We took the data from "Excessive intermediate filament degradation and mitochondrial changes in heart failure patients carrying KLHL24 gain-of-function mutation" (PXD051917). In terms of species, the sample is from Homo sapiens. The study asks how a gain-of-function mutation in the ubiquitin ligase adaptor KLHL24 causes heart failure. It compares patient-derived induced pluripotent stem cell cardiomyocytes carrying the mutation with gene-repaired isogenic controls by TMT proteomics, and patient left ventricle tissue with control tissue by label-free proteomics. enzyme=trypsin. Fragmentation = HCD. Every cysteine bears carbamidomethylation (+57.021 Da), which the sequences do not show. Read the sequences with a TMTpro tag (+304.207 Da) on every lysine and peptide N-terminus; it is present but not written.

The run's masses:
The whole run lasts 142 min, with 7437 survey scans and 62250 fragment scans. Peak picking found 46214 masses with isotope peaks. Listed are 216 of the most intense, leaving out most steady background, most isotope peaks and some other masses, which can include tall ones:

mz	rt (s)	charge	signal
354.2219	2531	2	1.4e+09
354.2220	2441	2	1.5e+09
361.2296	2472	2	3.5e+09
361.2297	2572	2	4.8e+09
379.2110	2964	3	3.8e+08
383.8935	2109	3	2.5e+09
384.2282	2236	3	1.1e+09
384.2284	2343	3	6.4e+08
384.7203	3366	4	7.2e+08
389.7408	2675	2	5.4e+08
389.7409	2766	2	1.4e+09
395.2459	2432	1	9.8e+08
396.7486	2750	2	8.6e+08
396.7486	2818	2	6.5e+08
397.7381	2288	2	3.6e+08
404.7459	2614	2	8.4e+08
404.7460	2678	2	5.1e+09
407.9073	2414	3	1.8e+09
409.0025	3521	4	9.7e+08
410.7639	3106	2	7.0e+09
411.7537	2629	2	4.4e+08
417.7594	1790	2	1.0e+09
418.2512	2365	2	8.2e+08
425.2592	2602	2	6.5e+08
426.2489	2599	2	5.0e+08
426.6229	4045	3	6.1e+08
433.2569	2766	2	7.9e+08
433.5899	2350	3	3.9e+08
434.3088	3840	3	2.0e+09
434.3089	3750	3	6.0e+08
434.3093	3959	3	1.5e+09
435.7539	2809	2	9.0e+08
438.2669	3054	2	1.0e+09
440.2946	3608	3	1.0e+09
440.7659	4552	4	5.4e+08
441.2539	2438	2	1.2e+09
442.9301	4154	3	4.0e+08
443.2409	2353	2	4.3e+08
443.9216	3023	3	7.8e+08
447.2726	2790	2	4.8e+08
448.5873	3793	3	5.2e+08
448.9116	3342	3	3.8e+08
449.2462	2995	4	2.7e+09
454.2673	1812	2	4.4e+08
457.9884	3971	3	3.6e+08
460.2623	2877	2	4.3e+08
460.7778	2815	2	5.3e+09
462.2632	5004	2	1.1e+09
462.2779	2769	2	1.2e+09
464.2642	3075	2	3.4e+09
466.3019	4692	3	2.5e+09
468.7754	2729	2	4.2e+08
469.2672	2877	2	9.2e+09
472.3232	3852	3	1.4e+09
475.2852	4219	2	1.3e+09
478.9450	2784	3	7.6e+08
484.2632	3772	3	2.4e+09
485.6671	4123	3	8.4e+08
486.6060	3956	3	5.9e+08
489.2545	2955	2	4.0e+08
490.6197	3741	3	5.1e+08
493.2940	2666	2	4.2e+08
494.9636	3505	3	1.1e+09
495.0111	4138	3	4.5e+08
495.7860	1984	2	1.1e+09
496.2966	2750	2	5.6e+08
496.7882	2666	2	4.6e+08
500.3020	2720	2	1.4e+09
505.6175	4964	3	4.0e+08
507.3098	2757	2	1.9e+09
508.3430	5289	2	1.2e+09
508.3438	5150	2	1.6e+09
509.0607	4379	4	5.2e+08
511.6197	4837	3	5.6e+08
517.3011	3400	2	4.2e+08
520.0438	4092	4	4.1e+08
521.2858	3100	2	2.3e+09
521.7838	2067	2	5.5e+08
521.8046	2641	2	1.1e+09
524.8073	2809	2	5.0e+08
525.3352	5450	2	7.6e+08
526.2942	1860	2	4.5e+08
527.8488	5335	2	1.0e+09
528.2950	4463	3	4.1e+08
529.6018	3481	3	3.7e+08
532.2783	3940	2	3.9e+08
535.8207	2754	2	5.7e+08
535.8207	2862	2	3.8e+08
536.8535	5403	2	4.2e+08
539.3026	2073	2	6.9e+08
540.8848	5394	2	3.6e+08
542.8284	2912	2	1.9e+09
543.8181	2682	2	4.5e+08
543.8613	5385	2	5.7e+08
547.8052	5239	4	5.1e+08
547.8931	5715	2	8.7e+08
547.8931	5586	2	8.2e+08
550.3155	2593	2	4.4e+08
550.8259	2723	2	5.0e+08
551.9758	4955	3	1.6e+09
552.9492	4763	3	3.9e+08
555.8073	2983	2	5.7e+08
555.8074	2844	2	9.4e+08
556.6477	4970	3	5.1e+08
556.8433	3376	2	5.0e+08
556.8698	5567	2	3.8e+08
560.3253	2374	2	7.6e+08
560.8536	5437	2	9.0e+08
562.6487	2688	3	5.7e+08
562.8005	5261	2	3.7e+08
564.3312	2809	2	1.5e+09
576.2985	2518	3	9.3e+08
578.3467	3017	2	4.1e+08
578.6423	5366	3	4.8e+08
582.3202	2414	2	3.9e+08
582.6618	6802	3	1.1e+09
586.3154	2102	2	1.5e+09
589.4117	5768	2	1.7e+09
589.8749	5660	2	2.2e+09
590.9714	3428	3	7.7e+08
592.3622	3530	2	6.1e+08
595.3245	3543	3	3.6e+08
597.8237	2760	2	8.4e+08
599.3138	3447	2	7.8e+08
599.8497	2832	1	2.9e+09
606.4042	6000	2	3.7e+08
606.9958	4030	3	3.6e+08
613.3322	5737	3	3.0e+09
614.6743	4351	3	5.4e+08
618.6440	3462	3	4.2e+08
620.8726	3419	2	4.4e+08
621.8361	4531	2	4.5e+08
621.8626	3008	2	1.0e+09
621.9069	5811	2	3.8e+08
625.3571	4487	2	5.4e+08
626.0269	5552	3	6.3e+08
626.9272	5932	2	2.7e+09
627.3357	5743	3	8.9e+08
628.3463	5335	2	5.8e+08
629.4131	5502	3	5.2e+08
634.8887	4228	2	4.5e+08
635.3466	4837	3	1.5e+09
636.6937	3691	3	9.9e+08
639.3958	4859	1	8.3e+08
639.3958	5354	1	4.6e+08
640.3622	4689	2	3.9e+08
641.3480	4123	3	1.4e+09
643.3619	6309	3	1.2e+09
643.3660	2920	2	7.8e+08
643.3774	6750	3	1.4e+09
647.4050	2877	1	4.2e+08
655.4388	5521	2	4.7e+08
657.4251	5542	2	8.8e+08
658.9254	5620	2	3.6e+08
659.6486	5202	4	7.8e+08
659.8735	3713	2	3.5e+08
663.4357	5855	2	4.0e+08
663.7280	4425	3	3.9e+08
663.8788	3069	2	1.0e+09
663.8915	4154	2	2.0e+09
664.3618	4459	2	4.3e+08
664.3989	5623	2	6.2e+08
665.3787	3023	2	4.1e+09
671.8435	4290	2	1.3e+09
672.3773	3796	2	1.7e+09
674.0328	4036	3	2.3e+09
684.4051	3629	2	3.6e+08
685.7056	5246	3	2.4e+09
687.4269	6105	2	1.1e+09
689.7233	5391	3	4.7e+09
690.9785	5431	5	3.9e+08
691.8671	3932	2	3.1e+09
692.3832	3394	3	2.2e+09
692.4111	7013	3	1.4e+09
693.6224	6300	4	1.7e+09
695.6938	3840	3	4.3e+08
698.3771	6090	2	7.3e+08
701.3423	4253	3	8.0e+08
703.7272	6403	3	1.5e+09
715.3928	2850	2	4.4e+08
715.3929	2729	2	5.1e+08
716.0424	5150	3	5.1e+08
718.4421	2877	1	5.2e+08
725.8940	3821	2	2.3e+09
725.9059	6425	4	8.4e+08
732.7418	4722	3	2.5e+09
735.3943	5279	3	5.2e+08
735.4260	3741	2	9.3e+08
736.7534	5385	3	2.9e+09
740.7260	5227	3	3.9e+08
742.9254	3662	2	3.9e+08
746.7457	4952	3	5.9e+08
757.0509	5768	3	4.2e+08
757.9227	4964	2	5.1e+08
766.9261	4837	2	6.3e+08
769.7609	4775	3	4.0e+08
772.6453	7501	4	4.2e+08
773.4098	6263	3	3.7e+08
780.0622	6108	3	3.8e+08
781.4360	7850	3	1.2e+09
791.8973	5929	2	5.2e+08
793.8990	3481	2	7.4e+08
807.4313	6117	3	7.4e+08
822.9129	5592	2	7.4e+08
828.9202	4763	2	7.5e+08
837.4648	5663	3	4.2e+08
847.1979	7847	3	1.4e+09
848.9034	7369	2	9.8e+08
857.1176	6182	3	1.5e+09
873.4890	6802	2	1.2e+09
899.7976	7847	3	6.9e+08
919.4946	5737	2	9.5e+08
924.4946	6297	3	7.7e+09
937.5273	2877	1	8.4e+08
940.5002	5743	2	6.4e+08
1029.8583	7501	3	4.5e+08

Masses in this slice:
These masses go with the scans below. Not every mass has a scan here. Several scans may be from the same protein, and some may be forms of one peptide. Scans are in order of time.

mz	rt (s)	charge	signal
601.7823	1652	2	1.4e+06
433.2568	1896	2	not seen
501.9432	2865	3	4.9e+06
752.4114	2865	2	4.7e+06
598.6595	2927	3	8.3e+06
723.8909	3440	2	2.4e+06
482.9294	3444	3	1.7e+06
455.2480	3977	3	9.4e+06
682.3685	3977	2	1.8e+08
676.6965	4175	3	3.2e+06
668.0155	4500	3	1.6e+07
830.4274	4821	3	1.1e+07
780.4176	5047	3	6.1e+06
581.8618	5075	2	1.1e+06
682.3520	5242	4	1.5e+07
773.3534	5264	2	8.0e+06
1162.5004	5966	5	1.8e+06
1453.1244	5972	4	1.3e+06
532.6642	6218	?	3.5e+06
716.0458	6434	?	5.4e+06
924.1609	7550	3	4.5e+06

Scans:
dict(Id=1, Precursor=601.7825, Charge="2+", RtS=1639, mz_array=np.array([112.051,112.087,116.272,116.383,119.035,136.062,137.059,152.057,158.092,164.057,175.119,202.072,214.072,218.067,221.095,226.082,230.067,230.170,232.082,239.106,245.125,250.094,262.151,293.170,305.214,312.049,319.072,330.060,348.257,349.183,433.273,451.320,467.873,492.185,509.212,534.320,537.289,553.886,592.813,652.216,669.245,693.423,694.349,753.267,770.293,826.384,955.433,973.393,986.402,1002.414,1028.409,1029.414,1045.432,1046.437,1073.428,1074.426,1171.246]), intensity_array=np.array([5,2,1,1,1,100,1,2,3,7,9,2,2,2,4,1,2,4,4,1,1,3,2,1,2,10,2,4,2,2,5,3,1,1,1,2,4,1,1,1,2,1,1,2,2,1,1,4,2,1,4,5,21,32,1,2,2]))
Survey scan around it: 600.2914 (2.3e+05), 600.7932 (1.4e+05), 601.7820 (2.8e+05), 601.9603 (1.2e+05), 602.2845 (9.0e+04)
Peak annotations: 175.119 [y1+]; 433.273 [b1+]; 158.092 [y1-NH3+]; 770.293 [y6+]; 112.087 [imm R-NH3]; 262.151 [y2+]; 305.214 [cleaved tag]; 534.320 [b2+]; 349.183 [y3+]; 753.267 [y6-NH3+]; 669.245 [y5+]; 245.125 [y2-NH3+]; 509.212 [y4+]; 694.349 [b3+]; 652.216 [y5-NH3+]; 492.185 [y4-NH3+]
Best hit: QTCCSSR, fairly high
From: Integrin alpha-1 (ITGA1, P56199)

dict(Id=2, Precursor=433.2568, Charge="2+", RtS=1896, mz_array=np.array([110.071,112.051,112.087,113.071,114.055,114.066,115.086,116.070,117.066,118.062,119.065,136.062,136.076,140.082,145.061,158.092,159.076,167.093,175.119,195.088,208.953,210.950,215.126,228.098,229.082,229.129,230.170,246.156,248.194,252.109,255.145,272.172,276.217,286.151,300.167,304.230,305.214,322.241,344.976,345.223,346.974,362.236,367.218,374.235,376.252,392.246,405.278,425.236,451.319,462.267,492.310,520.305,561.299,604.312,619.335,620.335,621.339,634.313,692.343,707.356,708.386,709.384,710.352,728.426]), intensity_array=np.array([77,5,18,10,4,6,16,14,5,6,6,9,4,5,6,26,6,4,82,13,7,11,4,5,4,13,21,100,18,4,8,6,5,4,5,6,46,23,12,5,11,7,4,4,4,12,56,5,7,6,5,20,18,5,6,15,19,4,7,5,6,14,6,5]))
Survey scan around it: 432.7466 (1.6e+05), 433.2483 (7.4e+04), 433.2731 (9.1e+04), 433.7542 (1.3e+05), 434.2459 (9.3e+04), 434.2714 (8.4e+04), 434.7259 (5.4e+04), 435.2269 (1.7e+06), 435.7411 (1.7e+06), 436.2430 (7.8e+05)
Peak annotations: -
Best hit: no peptide assigned

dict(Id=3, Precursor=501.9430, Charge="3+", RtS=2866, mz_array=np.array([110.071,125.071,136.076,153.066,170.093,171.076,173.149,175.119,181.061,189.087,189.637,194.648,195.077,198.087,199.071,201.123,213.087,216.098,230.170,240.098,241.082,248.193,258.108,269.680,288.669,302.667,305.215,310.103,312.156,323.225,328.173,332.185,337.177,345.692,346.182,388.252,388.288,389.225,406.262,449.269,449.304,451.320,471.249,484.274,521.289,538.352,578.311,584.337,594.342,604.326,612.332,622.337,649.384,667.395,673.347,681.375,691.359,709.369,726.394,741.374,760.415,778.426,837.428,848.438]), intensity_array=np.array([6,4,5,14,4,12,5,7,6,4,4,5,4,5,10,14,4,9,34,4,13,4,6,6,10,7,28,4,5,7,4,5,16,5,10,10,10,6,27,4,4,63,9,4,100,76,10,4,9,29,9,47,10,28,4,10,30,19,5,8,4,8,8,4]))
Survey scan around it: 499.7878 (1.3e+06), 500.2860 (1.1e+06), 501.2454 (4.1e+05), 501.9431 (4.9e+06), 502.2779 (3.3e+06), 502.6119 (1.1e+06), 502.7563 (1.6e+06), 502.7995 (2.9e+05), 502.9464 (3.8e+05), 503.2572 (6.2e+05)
Peak annotations: 521.289 [b2+]; 538.352 [y2+]; 451.320 [y1+]; 622.337 [b3+]; 691.359 [b4-H2O+]; 604.326 [b3-H2O+]; 305.215 [cleaved tag]; 667.395 [y3+]; 406.262 [b1+]; 709.369 [b4+]; 171.076 [TS-H2O internal]; 649.384 [y3-H2O+]; 681.375 [a4+]; 594.342 [a3+]; 216.098 [SQ internal]; 778.426 [y4-NH3+]; 837.428 [b5+]; 258.108 [QE internal]; 269.680 [y2++]; 389.225 [y4-H2O++]; 198.087 [SQ-H2O internal]; 240.098 [QE-H2O internal]; 189.087 [TS internal]
Best hit: TDTSQESK, high
From: Exportin-5 (XPO5, Q9HAV4)

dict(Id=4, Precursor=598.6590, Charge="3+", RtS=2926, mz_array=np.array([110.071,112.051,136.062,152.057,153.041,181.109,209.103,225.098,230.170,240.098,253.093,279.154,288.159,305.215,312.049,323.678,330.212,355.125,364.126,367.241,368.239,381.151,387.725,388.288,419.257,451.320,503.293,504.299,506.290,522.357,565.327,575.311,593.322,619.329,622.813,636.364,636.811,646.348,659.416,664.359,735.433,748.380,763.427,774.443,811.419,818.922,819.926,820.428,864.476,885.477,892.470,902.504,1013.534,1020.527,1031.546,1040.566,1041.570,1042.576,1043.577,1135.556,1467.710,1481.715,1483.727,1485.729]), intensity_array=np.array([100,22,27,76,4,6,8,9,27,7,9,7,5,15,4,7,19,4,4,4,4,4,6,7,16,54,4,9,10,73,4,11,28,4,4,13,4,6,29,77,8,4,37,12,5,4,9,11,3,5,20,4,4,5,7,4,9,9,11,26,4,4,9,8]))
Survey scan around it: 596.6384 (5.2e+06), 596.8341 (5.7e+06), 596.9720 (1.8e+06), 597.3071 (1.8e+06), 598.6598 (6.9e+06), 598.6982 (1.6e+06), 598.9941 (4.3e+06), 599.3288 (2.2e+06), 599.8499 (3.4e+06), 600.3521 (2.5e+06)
Peak annotations: 110.071 [imm H]; 664.359 [b4+]; 522.357 [y2+]; 451.320 [y1+]; 763.427 [b5+]; 659.416 [y3+]; 593.322 [b3+]; 1135.556 [b8+]; 892.470 [b6+]; 330.212 [y3++]; 419.257 [b1+]; 305.215 [cleaved tag]; 636.364 [a4+]; 774.443 [y4+]; 575.311 [b3-H2O+]; 506.290 [b2+]; 253.093 [DH internal]; 225.098 [DH-CO internal]; 209.103 [HA internal]; 735.433 [a5+]; 1031.546 [y6+]; 646.348 [b4-H2O+]; 181.109 [HA-CO internal]; 387.725 [y4++]; 885.477 [y5-NH3+]; 1020.527 [b7+]; 636.811 [b9++]; 1013.534 [y6-H2O+]; 902.504 [y5+]; 565.327 [a3+]; 381.151 [QDH internal]; 864.476 [a6+]
Best hit: NSSAVEQDHAK, high
From: CDKN2A-interacting protein (CDKN2AIP, Q9NXV6)

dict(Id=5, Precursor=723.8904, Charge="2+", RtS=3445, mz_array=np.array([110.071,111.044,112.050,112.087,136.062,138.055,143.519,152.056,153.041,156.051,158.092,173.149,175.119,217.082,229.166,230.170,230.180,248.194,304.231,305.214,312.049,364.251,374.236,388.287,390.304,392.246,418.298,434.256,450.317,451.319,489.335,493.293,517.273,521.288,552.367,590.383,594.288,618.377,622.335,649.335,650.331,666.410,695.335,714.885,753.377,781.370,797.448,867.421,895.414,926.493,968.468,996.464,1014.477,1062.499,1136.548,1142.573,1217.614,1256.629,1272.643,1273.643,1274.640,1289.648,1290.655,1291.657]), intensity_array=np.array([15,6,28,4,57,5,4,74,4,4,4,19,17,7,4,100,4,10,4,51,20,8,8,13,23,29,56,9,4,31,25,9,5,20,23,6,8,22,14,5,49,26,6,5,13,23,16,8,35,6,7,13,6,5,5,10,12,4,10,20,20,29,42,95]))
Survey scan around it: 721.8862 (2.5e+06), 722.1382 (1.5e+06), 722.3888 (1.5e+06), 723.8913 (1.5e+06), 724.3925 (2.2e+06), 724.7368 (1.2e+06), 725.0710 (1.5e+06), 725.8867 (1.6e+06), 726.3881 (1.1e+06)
Peak annotations: 305.214 [cleaved tag]; 650.331 [b3+]; 895.414 [b5+]; 451.319 [y1+]; 392.246 [b1+]; 666.410 [y3+]; 781.370 [b4+]; 552.367 [y2+]; 521.288 [b2+]; 797.448 [y4+]; 622.335 [a3+]; 996.464 [b6+]; 753.377 [a4+]; 493.293 [a2+]; 867.421 [a5+]; 364.251 [a1+]; 968.468 [a6+]; 926.493 [y5+]; 714.885 [precursor-H2O++]
Best hit: SEEMNTK, high
From: Liprin-alpha-1 (PPFIA1, Q13136)

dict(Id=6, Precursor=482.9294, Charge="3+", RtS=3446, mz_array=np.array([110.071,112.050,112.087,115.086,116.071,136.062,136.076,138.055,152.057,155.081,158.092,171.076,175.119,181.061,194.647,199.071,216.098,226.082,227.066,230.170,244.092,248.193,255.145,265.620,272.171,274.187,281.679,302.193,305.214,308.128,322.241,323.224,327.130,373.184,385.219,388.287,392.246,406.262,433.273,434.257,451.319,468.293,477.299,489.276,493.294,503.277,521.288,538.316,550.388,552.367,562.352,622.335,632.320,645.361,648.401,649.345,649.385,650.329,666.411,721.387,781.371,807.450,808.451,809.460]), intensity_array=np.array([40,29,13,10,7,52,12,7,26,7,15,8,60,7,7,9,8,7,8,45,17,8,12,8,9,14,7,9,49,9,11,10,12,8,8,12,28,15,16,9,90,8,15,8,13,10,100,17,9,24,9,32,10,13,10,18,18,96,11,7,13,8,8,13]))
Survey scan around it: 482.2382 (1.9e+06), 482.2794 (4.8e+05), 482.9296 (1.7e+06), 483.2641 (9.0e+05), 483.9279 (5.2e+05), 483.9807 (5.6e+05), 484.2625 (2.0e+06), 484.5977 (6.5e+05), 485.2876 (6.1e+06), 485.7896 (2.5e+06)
The same neutral mass as scan 5, at another charge and at about the same time. Recurring here: scan 5's b1+, b2+, b3+, b4+, y1+, y2+ and y3+.
Peak annotations: 521.288 [b2+]; 650.329 [b3+]; 451.319 [y1+]; 305.214 [cleaved tag]; 622.335 [a3+]; 392.246 [b1+]; 552.367 [y2+]; 649.385 [y3-NH3+]; 781.371 [b4+]; 493.294 [a2+]; 666.411 [y3+]; 632.320 [b3-H2O+]; 648.401 [y3-H2O+]; 503.277 [b2-H2O+]
Best hit: SEEMNTK, high
From: Liprin-alpha-1 (PPFIA1, Q13136)

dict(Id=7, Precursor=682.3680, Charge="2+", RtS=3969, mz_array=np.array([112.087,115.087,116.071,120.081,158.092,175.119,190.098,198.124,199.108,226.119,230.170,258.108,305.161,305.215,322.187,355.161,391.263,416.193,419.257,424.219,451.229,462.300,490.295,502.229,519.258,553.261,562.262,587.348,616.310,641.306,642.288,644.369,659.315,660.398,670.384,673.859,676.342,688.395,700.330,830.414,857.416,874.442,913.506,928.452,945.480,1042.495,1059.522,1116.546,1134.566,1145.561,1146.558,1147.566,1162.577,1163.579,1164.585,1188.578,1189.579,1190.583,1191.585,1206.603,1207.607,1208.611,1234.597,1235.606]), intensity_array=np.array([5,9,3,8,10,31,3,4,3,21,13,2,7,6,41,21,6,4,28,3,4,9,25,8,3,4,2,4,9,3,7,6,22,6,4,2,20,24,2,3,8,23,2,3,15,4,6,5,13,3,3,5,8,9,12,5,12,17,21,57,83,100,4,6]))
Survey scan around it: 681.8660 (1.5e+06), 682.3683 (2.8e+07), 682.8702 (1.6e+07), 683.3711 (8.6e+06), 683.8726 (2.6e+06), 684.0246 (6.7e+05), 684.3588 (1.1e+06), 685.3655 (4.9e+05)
Peak annotations: 322.187 [y2+]; 175.119 [y1+]; 419.257 [b1+]; 490.295 [b2+]; 688.395 [b4+]; 874.442 [y7+]; 659.315 [y5-NH3+]; 355.161 [PQE internal]; 676.342 [y5+]; 945.480 [y8+]; 158.092 [y1-NH3+]; 462.300 [a2+]; 502.229 [PQEF internal]; 120.081 [imm F]; 857.416 [y7-NH3+]; 305.161 [y2-NH3+]; 660.398 [a4+]; 391.263 [a1+]; 305.215 [cleaved tag]; 112.087 [imm R-NH3]; 587.348 [b3+]; 670.384 [b4-H2O+]; 451.229 [y3+]; 553.261 [PTPQE internal]; 928.452 [y8-NH3+]; 424.219 [PTPQ internal]; 700.330 [PTPQEF internal]; 913.506 [b6+]; 673.859 [precursor-NH3++]; 562.262 [y4-NH3+]
Best hit: NAPTPQEFR, high
From: Neural cell adhesion molecule 1 (NCAM1, P13591)

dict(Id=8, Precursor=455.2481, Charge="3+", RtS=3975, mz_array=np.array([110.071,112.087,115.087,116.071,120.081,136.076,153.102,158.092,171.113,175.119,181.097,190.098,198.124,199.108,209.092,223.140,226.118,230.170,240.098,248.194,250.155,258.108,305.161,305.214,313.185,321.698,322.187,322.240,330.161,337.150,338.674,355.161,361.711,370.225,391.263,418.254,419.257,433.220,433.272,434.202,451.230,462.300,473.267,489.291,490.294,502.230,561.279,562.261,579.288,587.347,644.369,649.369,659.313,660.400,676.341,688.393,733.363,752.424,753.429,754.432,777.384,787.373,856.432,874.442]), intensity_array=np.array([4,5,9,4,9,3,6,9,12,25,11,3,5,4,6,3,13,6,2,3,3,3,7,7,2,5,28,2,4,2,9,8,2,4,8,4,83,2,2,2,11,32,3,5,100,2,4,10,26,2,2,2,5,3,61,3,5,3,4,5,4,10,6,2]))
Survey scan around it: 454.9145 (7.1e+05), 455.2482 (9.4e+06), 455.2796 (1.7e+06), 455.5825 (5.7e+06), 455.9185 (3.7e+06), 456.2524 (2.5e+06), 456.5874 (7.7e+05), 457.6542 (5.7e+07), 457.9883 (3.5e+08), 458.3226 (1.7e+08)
Same neutral mass as scan 7, at another charge and at about the same time. Recurring here: scan 7's b2+, b3+, b4+, y1+, y2+, y3+, y5+ and y7+.
Peak annotations: 490.294 [b2+]; 419.257 [b1+]; 676.341 [y5+]; 462.300 [a2+]; 322.187 [y2+]; 579.288 [y4+]; 175.119 [y1+]; 226.118 [y3++]; 171.113 [PT-CO internal]; 181.097 [PT-H2O internal]; 451.230 [y3+]; 562.261 [y4-NH3+]; 338.674 [y5++]; 158.092 [y1-NH3+]; 120.081 [imm F]; 355.161 [PQE internal]; 391.263 [a1+]; 305.214 [cleaved tag]; 305.161 [y2-NH3+]; 856.432 [y7-H2O+]; 659.313 [y5-NH3+]; 112.087 [imm R-NH3]; 199.108 [PT internal]; 561.279 [y4-H2O+]; 777.384 [y6+]; 330.161 [y5-NH3++]; 688.393 [b4+]; 660.400 [a4+]; 473.267 [b2-NH3+]; 258.108 [QE internal]; 587.347 [b3+]; 502.230 [PQEF internal]; 874.442 [y7+]; 337.150 [PQE-H2O internal]; 433.220 [y3-H2O+]; 434.202 [y3-NH3+]; 240.098 [QE-H2O internal]
Best hit: NAPTPQEFR, high
From: Neural cell adhesion molecule 1 (NCAM1, P13591)

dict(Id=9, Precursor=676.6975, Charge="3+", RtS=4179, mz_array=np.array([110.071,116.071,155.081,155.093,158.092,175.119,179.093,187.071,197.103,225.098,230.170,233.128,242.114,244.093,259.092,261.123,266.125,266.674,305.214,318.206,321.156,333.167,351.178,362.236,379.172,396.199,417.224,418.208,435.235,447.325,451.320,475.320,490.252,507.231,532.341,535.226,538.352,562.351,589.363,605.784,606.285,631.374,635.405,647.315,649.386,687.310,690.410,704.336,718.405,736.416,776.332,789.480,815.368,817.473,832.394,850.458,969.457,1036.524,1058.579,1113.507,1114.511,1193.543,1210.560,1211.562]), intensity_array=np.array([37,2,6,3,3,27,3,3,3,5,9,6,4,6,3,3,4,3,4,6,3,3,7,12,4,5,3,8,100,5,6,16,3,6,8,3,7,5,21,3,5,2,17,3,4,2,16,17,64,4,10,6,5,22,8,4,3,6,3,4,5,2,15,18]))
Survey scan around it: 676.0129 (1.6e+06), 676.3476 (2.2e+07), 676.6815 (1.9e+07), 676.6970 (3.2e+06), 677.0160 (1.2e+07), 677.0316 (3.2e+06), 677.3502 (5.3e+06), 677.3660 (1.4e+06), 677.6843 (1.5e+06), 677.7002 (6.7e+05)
Peak annotations: 718.405 [b5-H2O+]; 635.405 [y3+]; 475.320 [b2+]; 362.236 [b1+]; 538.352 [y2+]; 451.320 [y1+]; 1036.524 [b8+]; 318.206 [y3++]; 562.351 [b3+]; 447.325 [a2+]; 649.386 [b4+]; 305.214 [cleaved tag]; 736.416 [b5+]; 850.458 [b6+]; 631.374 [b4-H2O+]
Best hit: GISSSNEGVEEPSK, high
From: CDKN2A-interacting protein (CDKN2AIP, Q9NXV6)
Likely also present: GLGGEVPGSHQGPDPYR (3+), giving 175.119 [y1+]; 435.235 [y3+]; 532.341 [b3+]; 589.363 [b4+]; 647.315 [y5+]; 704.336 [y6+]; 817.473 [b6+]; 832.394 [y7+]; 969.457 [y8+]; 1058.579 [b9+]; 1113.507 [y10+]; 1210.560 [y11+]

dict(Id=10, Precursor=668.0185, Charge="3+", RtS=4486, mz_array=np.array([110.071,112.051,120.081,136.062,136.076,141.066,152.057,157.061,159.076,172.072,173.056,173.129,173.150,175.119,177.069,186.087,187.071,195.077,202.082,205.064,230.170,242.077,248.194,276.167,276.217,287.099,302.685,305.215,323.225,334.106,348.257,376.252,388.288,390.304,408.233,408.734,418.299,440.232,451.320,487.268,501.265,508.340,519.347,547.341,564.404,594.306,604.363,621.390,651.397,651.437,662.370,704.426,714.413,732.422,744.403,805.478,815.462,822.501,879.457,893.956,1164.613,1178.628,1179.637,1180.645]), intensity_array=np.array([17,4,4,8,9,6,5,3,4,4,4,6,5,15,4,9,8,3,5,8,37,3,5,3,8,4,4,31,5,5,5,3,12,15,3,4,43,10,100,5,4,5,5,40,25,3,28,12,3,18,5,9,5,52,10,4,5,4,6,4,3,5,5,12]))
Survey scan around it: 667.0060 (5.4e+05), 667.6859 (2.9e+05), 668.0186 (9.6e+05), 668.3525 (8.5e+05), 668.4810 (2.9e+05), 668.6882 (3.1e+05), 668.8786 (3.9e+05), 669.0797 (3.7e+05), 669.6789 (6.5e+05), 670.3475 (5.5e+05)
Peak annotations: 451.320 [y1+]; 732.422 [b4+]; 418.299 [b1+]; 547.341 [b2+]; 305.215 [cleaved tag]; 604.363 [b3+]; 564.404 [y2+]; 651.437 [y3+]; 390.304 [a1+]; 704.426 [a4+]; 186.087 [GQ internal]; 187.071 [EG internal]; 205.064 [M(ox)G internal]; 879.457 [b5+]; 815.462 [b5-CH4SO+]; 334.106 [M(ox)GE internal]; 714.413 [b4-H2O+]; 202.082 [NS internal]; 519.347 [a2+]; 159.076 [EG-CO internal]; 822.501 [y5+]; 173.056 [DG internal]; 805.478 [y5-NH3+]; 177.069 [M(ox)G-CO internal]; 287.099 [DGN internal]; 172.072 [GN internal]
Best hit: LEGQM(ox)GEDGNSIK, high
From: Neural cell adhesion molecule 1 (NCAM1, P13591)

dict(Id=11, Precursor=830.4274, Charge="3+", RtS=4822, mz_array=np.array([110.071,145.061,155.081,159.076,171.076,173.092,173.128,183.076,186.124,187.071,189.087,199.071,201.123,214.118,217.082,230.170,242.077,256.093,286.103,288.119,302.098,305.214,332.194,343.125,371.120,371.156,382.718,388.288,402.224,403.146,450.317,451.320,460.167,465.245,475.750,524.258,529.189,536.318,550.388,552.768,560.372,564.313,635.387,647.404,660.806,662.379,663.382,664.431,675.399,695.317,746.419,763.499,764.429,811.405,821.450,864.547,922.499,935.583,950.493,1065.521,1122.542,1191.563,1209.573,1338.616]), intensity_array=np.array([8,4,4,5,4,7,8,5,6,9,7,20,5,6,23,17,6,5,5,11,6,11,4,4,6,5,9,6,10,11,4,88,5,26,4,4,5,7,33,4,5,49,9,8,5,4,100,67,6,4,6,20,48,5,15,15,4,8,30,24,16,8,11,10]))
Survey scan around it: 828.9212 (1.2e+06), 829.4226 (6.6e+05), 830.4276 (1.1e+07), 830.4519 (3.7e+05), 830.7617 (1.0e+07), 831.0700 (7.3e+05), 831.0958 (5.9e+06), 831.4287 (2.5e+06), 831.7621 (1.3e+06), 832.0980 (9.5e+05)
Peak annotations: 663.382 [b3+]; 451.320 [y1+]; 664.431 [y3+]; 564.313 [b2+]; 764.429 [b4+]; 550.388 [y2+]; 950.493 [b6+]; 465.245 [b1+]; 1065.521 [b7+]; 217.082 [SE internal]; 763.499 [y4+]; 199.071 [SE-H2O internal]; 1122.542 [b8+]; 821.450 [b5+]; 864.547 [y5+]; 305.214 [cleaved tag]; 403.146 [TGED internal]; 1209.573 [b9+]; 288.119 [TGE internal]; 1338.616 [b10+]; 187.071 [GE internal]; 635.387 [a3+]; 1191.563 [b9-H2O+]; 647.404 [y3-NH3+]; 935.583 [y6+]; 173.128 [VT-CO internal]; 536.318 [a2+]; 189.087 [SE-CO internal]; 173.092 [AT internal]; 214.118 [VN internal]; 302.098 [GED internal]; 186.124 [VN-CO internal]; 746.419 [b4-H2O+]; 159.076 [TG internal]; 201.123 [VT internal]; 155.081 [AT-H2O internal]; 922.499 [a6+]; 145.061 [GS internal]
Best hit: CVVTGEDGSESEATVNVK, high
From: Neural cell adhesion molecule 1 (NCAM1, P13591)

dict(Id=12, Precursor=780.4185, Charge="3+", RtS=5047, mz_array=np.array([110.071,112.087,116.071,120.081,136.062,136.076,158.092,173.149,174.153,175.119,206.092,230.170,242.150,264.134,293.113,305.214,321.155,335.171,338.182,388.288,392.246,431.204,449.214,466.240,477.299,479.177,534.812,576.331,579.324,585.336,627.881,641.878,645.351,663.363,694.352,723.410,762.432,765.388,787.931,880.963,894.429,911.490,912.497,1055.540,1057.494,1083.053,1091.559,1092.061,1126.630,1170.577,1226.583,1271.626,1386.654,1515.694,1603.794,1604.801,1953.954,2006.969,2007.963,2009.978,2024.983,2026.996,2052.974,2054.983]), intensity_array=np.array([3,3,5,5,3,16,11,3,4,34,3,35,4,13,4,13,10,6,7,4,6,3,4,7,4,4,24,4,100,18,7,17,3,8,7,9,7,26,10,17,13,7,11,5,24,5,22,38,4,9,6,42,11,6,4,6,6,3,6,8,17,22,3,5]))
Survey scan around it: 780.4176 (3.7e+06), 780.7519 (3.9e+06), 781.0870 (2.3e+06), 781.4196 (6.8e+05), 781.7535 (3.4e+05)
Peak annotations: 579.324 [y4+]; 1271.626 [y10+]; 175.119 [y1+]; 765.388 [y6+]; 1057.494 [y8+]; 534.812 [b4++]; 585.336 [b5++]; 641.878 [b6++]; 880.963 [b10++]; 136.076 [imm Y]; 305.214 [cleaved tag]; 894.429 [y7+]; 158.092 [y1-NH3+]; 1386.654 [y11+]; 321.155 [y2-NH3+]; 787.931 [b8++]; 1170.577 [y9+]; 723.410 [b7++]; 694.352 [y5+]; 338.182 [y2+]; 466.240 [y3+]; 1515.694 [y12+]; 392.246 [b1+]; 242.150 [LQ internal]; 479.177 [YEAD internal]; 293.113 [YE internal]; 576.331 [b5-H2O++]; 449.214 [y3-NH3+]; 477.299 [b3++]; 112.087 [imm R-NH3]
Best hit: SKEDTIYEADLQYR, high
From: Integrin alpha-1 (ITGA1, P56199)

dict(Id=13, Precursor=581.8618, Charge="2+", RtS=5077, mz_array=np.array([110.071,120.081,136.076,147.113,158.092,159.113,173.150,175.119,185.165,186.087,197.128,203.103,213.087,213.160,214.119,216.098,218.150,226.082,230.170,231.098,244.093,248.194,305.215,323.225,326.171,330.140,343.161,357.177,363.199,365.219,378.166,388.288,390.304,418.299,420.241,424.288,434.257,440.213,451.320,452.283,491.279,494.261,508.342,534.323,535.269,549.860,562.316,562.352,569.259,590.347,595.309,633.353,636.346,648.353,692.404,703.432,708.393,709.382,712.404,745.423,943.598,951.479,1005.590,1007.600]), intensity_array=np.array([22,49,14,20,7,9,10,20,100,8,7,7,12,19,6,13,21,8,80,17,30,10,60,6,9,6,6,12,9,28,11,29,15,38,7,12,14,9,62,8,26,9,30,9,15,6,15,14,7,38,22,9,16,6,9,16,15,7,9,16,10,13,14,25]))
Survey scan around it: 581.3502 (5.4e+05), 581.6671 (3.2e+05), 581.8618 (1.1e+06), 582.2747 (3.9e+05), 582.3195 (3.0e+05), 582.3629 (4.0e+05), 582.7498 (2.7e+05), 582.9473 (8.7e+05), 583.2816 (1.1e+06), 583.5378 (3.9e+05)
Peak annotations: -
Best hit: unidentified

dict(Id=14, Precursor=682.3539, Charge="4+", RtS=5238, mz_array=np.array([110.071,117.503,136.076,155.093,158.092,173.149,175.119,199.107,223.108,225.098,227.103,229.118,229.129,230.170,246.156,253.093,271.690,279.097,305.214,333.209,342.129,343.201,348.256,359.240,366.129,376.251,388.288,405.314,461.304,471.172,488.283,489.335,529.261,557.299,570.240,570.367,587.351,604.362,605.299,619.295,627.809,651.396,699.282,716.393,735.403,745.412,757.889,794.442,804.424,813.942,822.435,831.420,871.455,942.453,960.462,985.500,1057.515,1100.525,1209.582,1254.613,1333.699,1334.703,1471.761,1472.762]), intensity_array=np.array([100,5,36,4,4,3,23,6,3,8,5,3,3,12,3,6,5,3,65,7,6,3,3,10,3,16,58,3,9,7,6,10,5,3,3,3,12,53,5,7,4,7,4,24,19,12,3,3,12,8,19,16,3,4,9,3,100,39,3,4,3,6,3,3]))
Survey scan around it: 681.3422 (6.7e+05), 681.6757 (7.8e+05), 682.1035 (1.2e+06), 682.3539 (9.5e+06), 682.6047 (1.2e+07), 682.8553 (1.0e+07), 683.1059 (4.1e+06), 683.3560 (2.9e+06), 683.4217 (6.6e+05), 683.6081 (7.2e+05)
Peak annotations: 1057.515 [y9+]; 110.071 [imm H]; 305.214 [cleaved tag]; 604.362 [b3+]; 1100.525 [b7+]; 136.076 [imm Y]; 716.393 [y6+]; 175.119 [y1+]; 735.403 [b4+]; 822.435 [b5+]; 376.251 [b1+]; 831.420 [y7+]; 804.424 [b5-H2O+]; 745.412 [y10++]; 587.351 [y5+]; 359.240 [y3+]; 489.335 [b2+]; 960.462 [y8+]; 225.098 [DH-CO internal]; 813.942 [y11++]; 471.172 [PEDE internal]; 619.295 [b8++]; 342.129 [PED internal]; 199.107 [PE-CO internal]; 488.283 [y4+]; 253.093 [DH internal]; 227.103 [PE internal]; 529.261 [y9++]; 699.282 [PEDEVE internal]; 158.092 [y1-NH3+]; 942.453 [y8-H2O+]; 985.500 [b6+]; 557.299 [b9+++]; 366.129 [SYD internal]; 246.156 [y2+]; 229.118 [LD internal]; 794.442 [a5+]; 570.240 [PEDEV internal]; 871.455 [y12++]; 570.367 [HK internal]; 348.256 [a1+]; 229.129 [y2-NH3+]; 279.097 [YD internal]
Best hit: ALDMSYDHKPEDEVELAR, high
From: Protein phosphatase 1G (PPM1G, O15355)

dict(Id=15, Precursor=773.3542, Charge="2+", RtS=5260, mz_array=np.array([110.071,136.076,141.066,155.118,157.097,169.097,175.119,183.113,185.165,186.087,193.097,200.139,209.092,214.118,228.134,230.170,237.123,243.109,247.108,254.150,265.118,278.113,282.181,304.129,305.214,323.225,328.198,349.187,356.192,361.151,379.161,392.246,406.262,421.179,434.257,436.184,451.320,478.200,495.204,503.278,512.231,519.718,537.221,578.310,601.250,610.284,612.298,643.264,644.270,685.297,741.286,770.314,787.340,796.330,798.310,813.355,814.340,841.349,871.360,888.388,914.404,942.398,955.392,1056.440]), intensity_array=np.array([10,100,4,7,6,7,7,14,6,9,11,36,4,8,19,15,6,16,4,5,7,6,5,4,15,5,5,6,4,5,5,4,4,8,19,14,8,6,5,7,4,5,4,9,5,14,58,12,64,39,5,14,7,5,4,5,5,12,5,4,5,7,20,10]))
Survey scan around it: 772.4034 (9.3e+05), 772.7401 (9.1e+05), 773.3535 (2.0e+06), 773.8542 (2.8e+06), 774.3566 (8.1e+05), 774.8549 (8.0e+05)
Peak annotations: -
Best hit: no reliable match

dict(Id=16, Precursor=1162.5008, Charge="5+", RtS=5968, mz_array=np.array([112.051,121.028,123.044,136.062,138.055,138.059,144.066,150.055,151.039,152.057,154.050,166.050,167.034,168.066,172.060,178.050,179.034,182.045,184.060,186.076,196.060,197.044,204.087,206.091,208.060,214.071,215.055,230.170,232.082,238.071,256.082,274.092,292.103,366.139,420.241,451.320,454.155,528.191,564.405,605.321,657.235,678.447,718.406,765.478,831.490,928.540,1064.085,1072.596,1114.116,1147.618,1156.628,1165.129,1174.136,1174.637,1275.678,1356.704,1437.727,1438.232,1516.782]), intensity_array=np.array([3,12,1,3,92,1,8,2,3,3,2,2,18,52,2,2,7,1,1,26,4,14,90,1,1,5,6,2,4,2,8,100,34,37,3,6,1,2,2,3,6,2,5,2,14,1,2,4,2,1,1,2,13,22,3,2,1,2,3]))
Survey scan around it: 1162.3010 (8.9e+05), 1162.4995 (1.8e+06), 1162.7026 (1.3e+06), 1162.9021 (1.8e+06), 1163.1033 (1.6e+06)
Peak annotations: 274.092 [oxonium NeuAc-H2O]; 138.055 [oxonium HexNAc fragment]; 204.087 [oxonium HexNAc]; 168.066 [oxonium HexNAc-2H2O]; 366.139 [oxonium HexHexNAc]; 292.103 [oxonium NeuAc]; 186.076 [oxonium HexNAc-H2O]; 1174.637 [Y1++ M+1]; 831.490 [b5+]; 1174.136 [Y1++]; 144.066 [oxonium HexNAc fragment]; 451.320 [y1+]; 657.235 [oxonium HexHexNAcNeuAc]; 718.406 [b4+]; 1072.596 [Y0++]; 1275.678 [Y2++]; 605.321 [b3+]; 420.241 [b1+]; 1438.232 [Y4++ M+1]; 528.191 [oxonium Hex2HexNAc]; 765.478 [y4+]; 1356.704 [Y3++]; 564.405 [y2+]; 678.447 [y3+]; 928.540 [b6+]; 1437.727 [Y4++]
Best hit: DGQLLPSSNYSNIK plus an N-glycan near 3664 Da; its composition is open, fairly high
From: Neural cell adhesion molecule 1 (NCAM1, P13591)

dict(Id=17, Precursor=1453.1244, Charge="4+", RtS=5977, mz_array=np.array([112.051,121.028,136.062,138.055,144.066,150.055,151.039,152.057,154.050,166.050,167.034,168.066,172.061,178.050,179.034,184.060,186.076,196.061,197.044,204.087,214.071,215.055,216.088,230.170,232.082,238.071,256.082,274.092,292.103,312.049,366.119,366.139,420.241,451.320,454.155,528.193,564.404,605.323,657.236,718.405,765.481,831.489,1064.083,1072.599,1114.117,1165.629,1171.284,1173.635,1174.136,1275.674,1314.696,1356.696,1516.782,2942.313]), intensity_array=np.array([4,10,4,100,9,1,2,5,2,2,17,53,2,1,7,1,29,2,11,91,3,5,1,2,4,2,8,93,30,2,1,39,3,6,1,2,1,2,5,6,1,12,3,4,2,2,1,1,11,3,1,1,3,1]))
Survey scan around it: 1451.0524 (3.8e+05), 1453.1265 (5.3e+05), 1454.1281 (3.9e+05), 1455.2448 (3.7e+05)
Peak annotations: 138.055 [oxonium HexNAc fragment]; 274.092 [oxonium NeuAc-H2O]; 204.087 [oxonium HexNAc]; 168.066 [oxonium HexNAc-2H2O]; 366.139 [oxonium HexHexNAc]; 292.103 [oxonium NeuAc]; 186.076 [oxonium HexNAc-H2O]; 831.489 [b5+]; 1174.136 [Y1++]; 144.066 [oxonium HexNAc fragment]; 451.320 [y1+]; 718.405 [b4+]; 657.236 [oxonium HexHexNAcNeuAc]; 1072.599 [Y0++]; 1275.674 [Y2++]; 420.241 [b1+]; 605.323 [b3+]; 528.193 [oxonium Hex2HexNAc]; 1356.696 [Y3++]; 564.404 [y2+]; 765.481 [y4+]
Best hit: DGQLLPSSNYSNIK, glycosylated (about 3664 Da of glycan, composition uncertain), taking the precursor as the M+1 isotope peak, fairly high
From: Neural cell adhesion molecule 1 (NCAM1, P13591)

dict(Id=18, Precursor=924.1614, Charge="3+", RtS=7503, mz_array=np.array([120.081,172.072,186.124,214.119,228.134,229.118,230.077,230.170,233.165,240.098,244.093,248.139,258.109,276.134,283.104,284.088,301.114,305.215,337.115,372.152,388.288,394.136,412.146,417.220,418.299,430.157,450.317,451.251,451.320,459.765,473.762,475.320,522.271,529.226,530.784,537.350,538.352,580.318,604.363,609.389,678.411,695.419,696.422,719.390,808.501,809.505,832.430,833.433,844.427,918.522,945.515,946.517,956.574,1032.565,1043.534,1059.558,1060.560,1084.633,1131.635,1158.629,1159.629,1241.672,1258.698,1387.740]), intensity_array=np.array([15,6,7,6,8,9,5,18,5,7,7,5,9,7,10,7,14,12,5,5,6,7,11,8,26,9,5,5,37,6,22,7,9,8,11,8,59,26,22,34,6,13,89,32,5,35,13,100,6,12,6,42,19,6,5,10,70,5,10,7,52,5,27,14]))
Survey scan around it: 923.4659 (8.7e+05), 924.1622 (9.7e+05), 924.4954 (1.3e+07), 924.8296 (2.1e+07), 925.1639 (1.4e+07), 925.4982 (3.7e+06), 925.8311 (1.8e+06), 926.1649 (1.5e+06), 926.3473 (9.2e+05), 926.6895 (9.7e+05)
Peak annotations: -
Best hit: unassigned
Several fragments fit a peptide of similar m/z: LGEDNINVVEGNEQFISASK (3+), giving 451.320 [y1+]; 475.320 [b2+]; 538.352 [y2+]; 604.363 [b3+]; 609.389 [y3+]; 696.422 [y4+]; 719.390 [b4+]; 809.505 [y5+]; 833.433 [b5+]; 946.517 [b6+]; 956.574 [y6+]; 1060.560 [b7+]; 1084.633 [y7+]; 1159.629 [b8+]; 1258.698 [b9+]; 1387.740 [b10+]

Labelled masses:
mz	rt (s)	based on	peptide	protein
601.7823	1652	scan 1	QTCCSSR	ITGA1
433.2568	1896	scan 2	not assigned	-
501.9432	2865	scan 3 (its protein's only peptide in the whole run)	TDTSQESK	XPO5 (rests on one peptide)
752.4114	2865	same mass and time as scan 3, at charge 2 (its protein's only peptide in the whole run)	TDTSQESK	XPO5 (rests on one peptide)
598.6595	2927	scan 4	NSSAVEQDHAK	CDKN2AIP
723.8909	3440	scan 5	SEEMNTK	PPFIA1
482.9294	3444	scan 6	SEEMNTK	PPFIA1
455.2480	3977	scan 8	NAPTPQEFR	NCAM1
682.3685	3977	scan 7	NAPTPQEFR	NCAM1
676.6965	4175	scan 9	GISSSNEGVEEPSK	CDKN2AIP
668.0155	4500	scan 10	LEGQM(ox)GEDGNSIK	NCAM1
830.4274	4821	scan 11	CVVTGEDGSESEATVNVK	NCAM1
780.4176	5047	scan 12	SKEDTIYEADLQYR	ITGA1
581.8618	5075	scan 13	not assigned	-
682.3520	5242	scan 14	ALDMSYDHKPEDEVELAR	PPM1G
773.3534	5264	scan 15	not assigned	-
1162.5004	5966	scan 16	DGQLLPSSNYSNIK, glycosylated (about 3664 Da of glycan, composition uncertain)	NCAM1
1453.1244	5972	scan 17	DGQLLPSSNYSNIK carrying about 3664 Da of N-glycan of unsettled composition, taking the precursor as the M+1 isotope peak	NCAM1
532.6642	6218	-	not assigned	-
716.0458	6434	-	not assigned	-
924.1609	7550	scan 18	not assigned	-

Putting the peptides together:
- Scans 1 and 12: 2 peptides of Integrin alpha-1 (ITGA1, P56199). These scans cover residues 547-553 and 710-723 of its 1179 residues.
- Scans 4 and 9: 2 peptides of CDKN2A-interacting protein (CDKN2AIP, Q9NXV6). These scans cover residues 129-142 and 150-160 of its 580 residues.
- Scans 7, 8, 10, 11, 16 and 17: 4 peptides of Neural cell adhesion molecule 1 (NCAM1, P13591). These scans cover residues 96-113, 122-130, 451-464 and 617-629 of its 858 residues.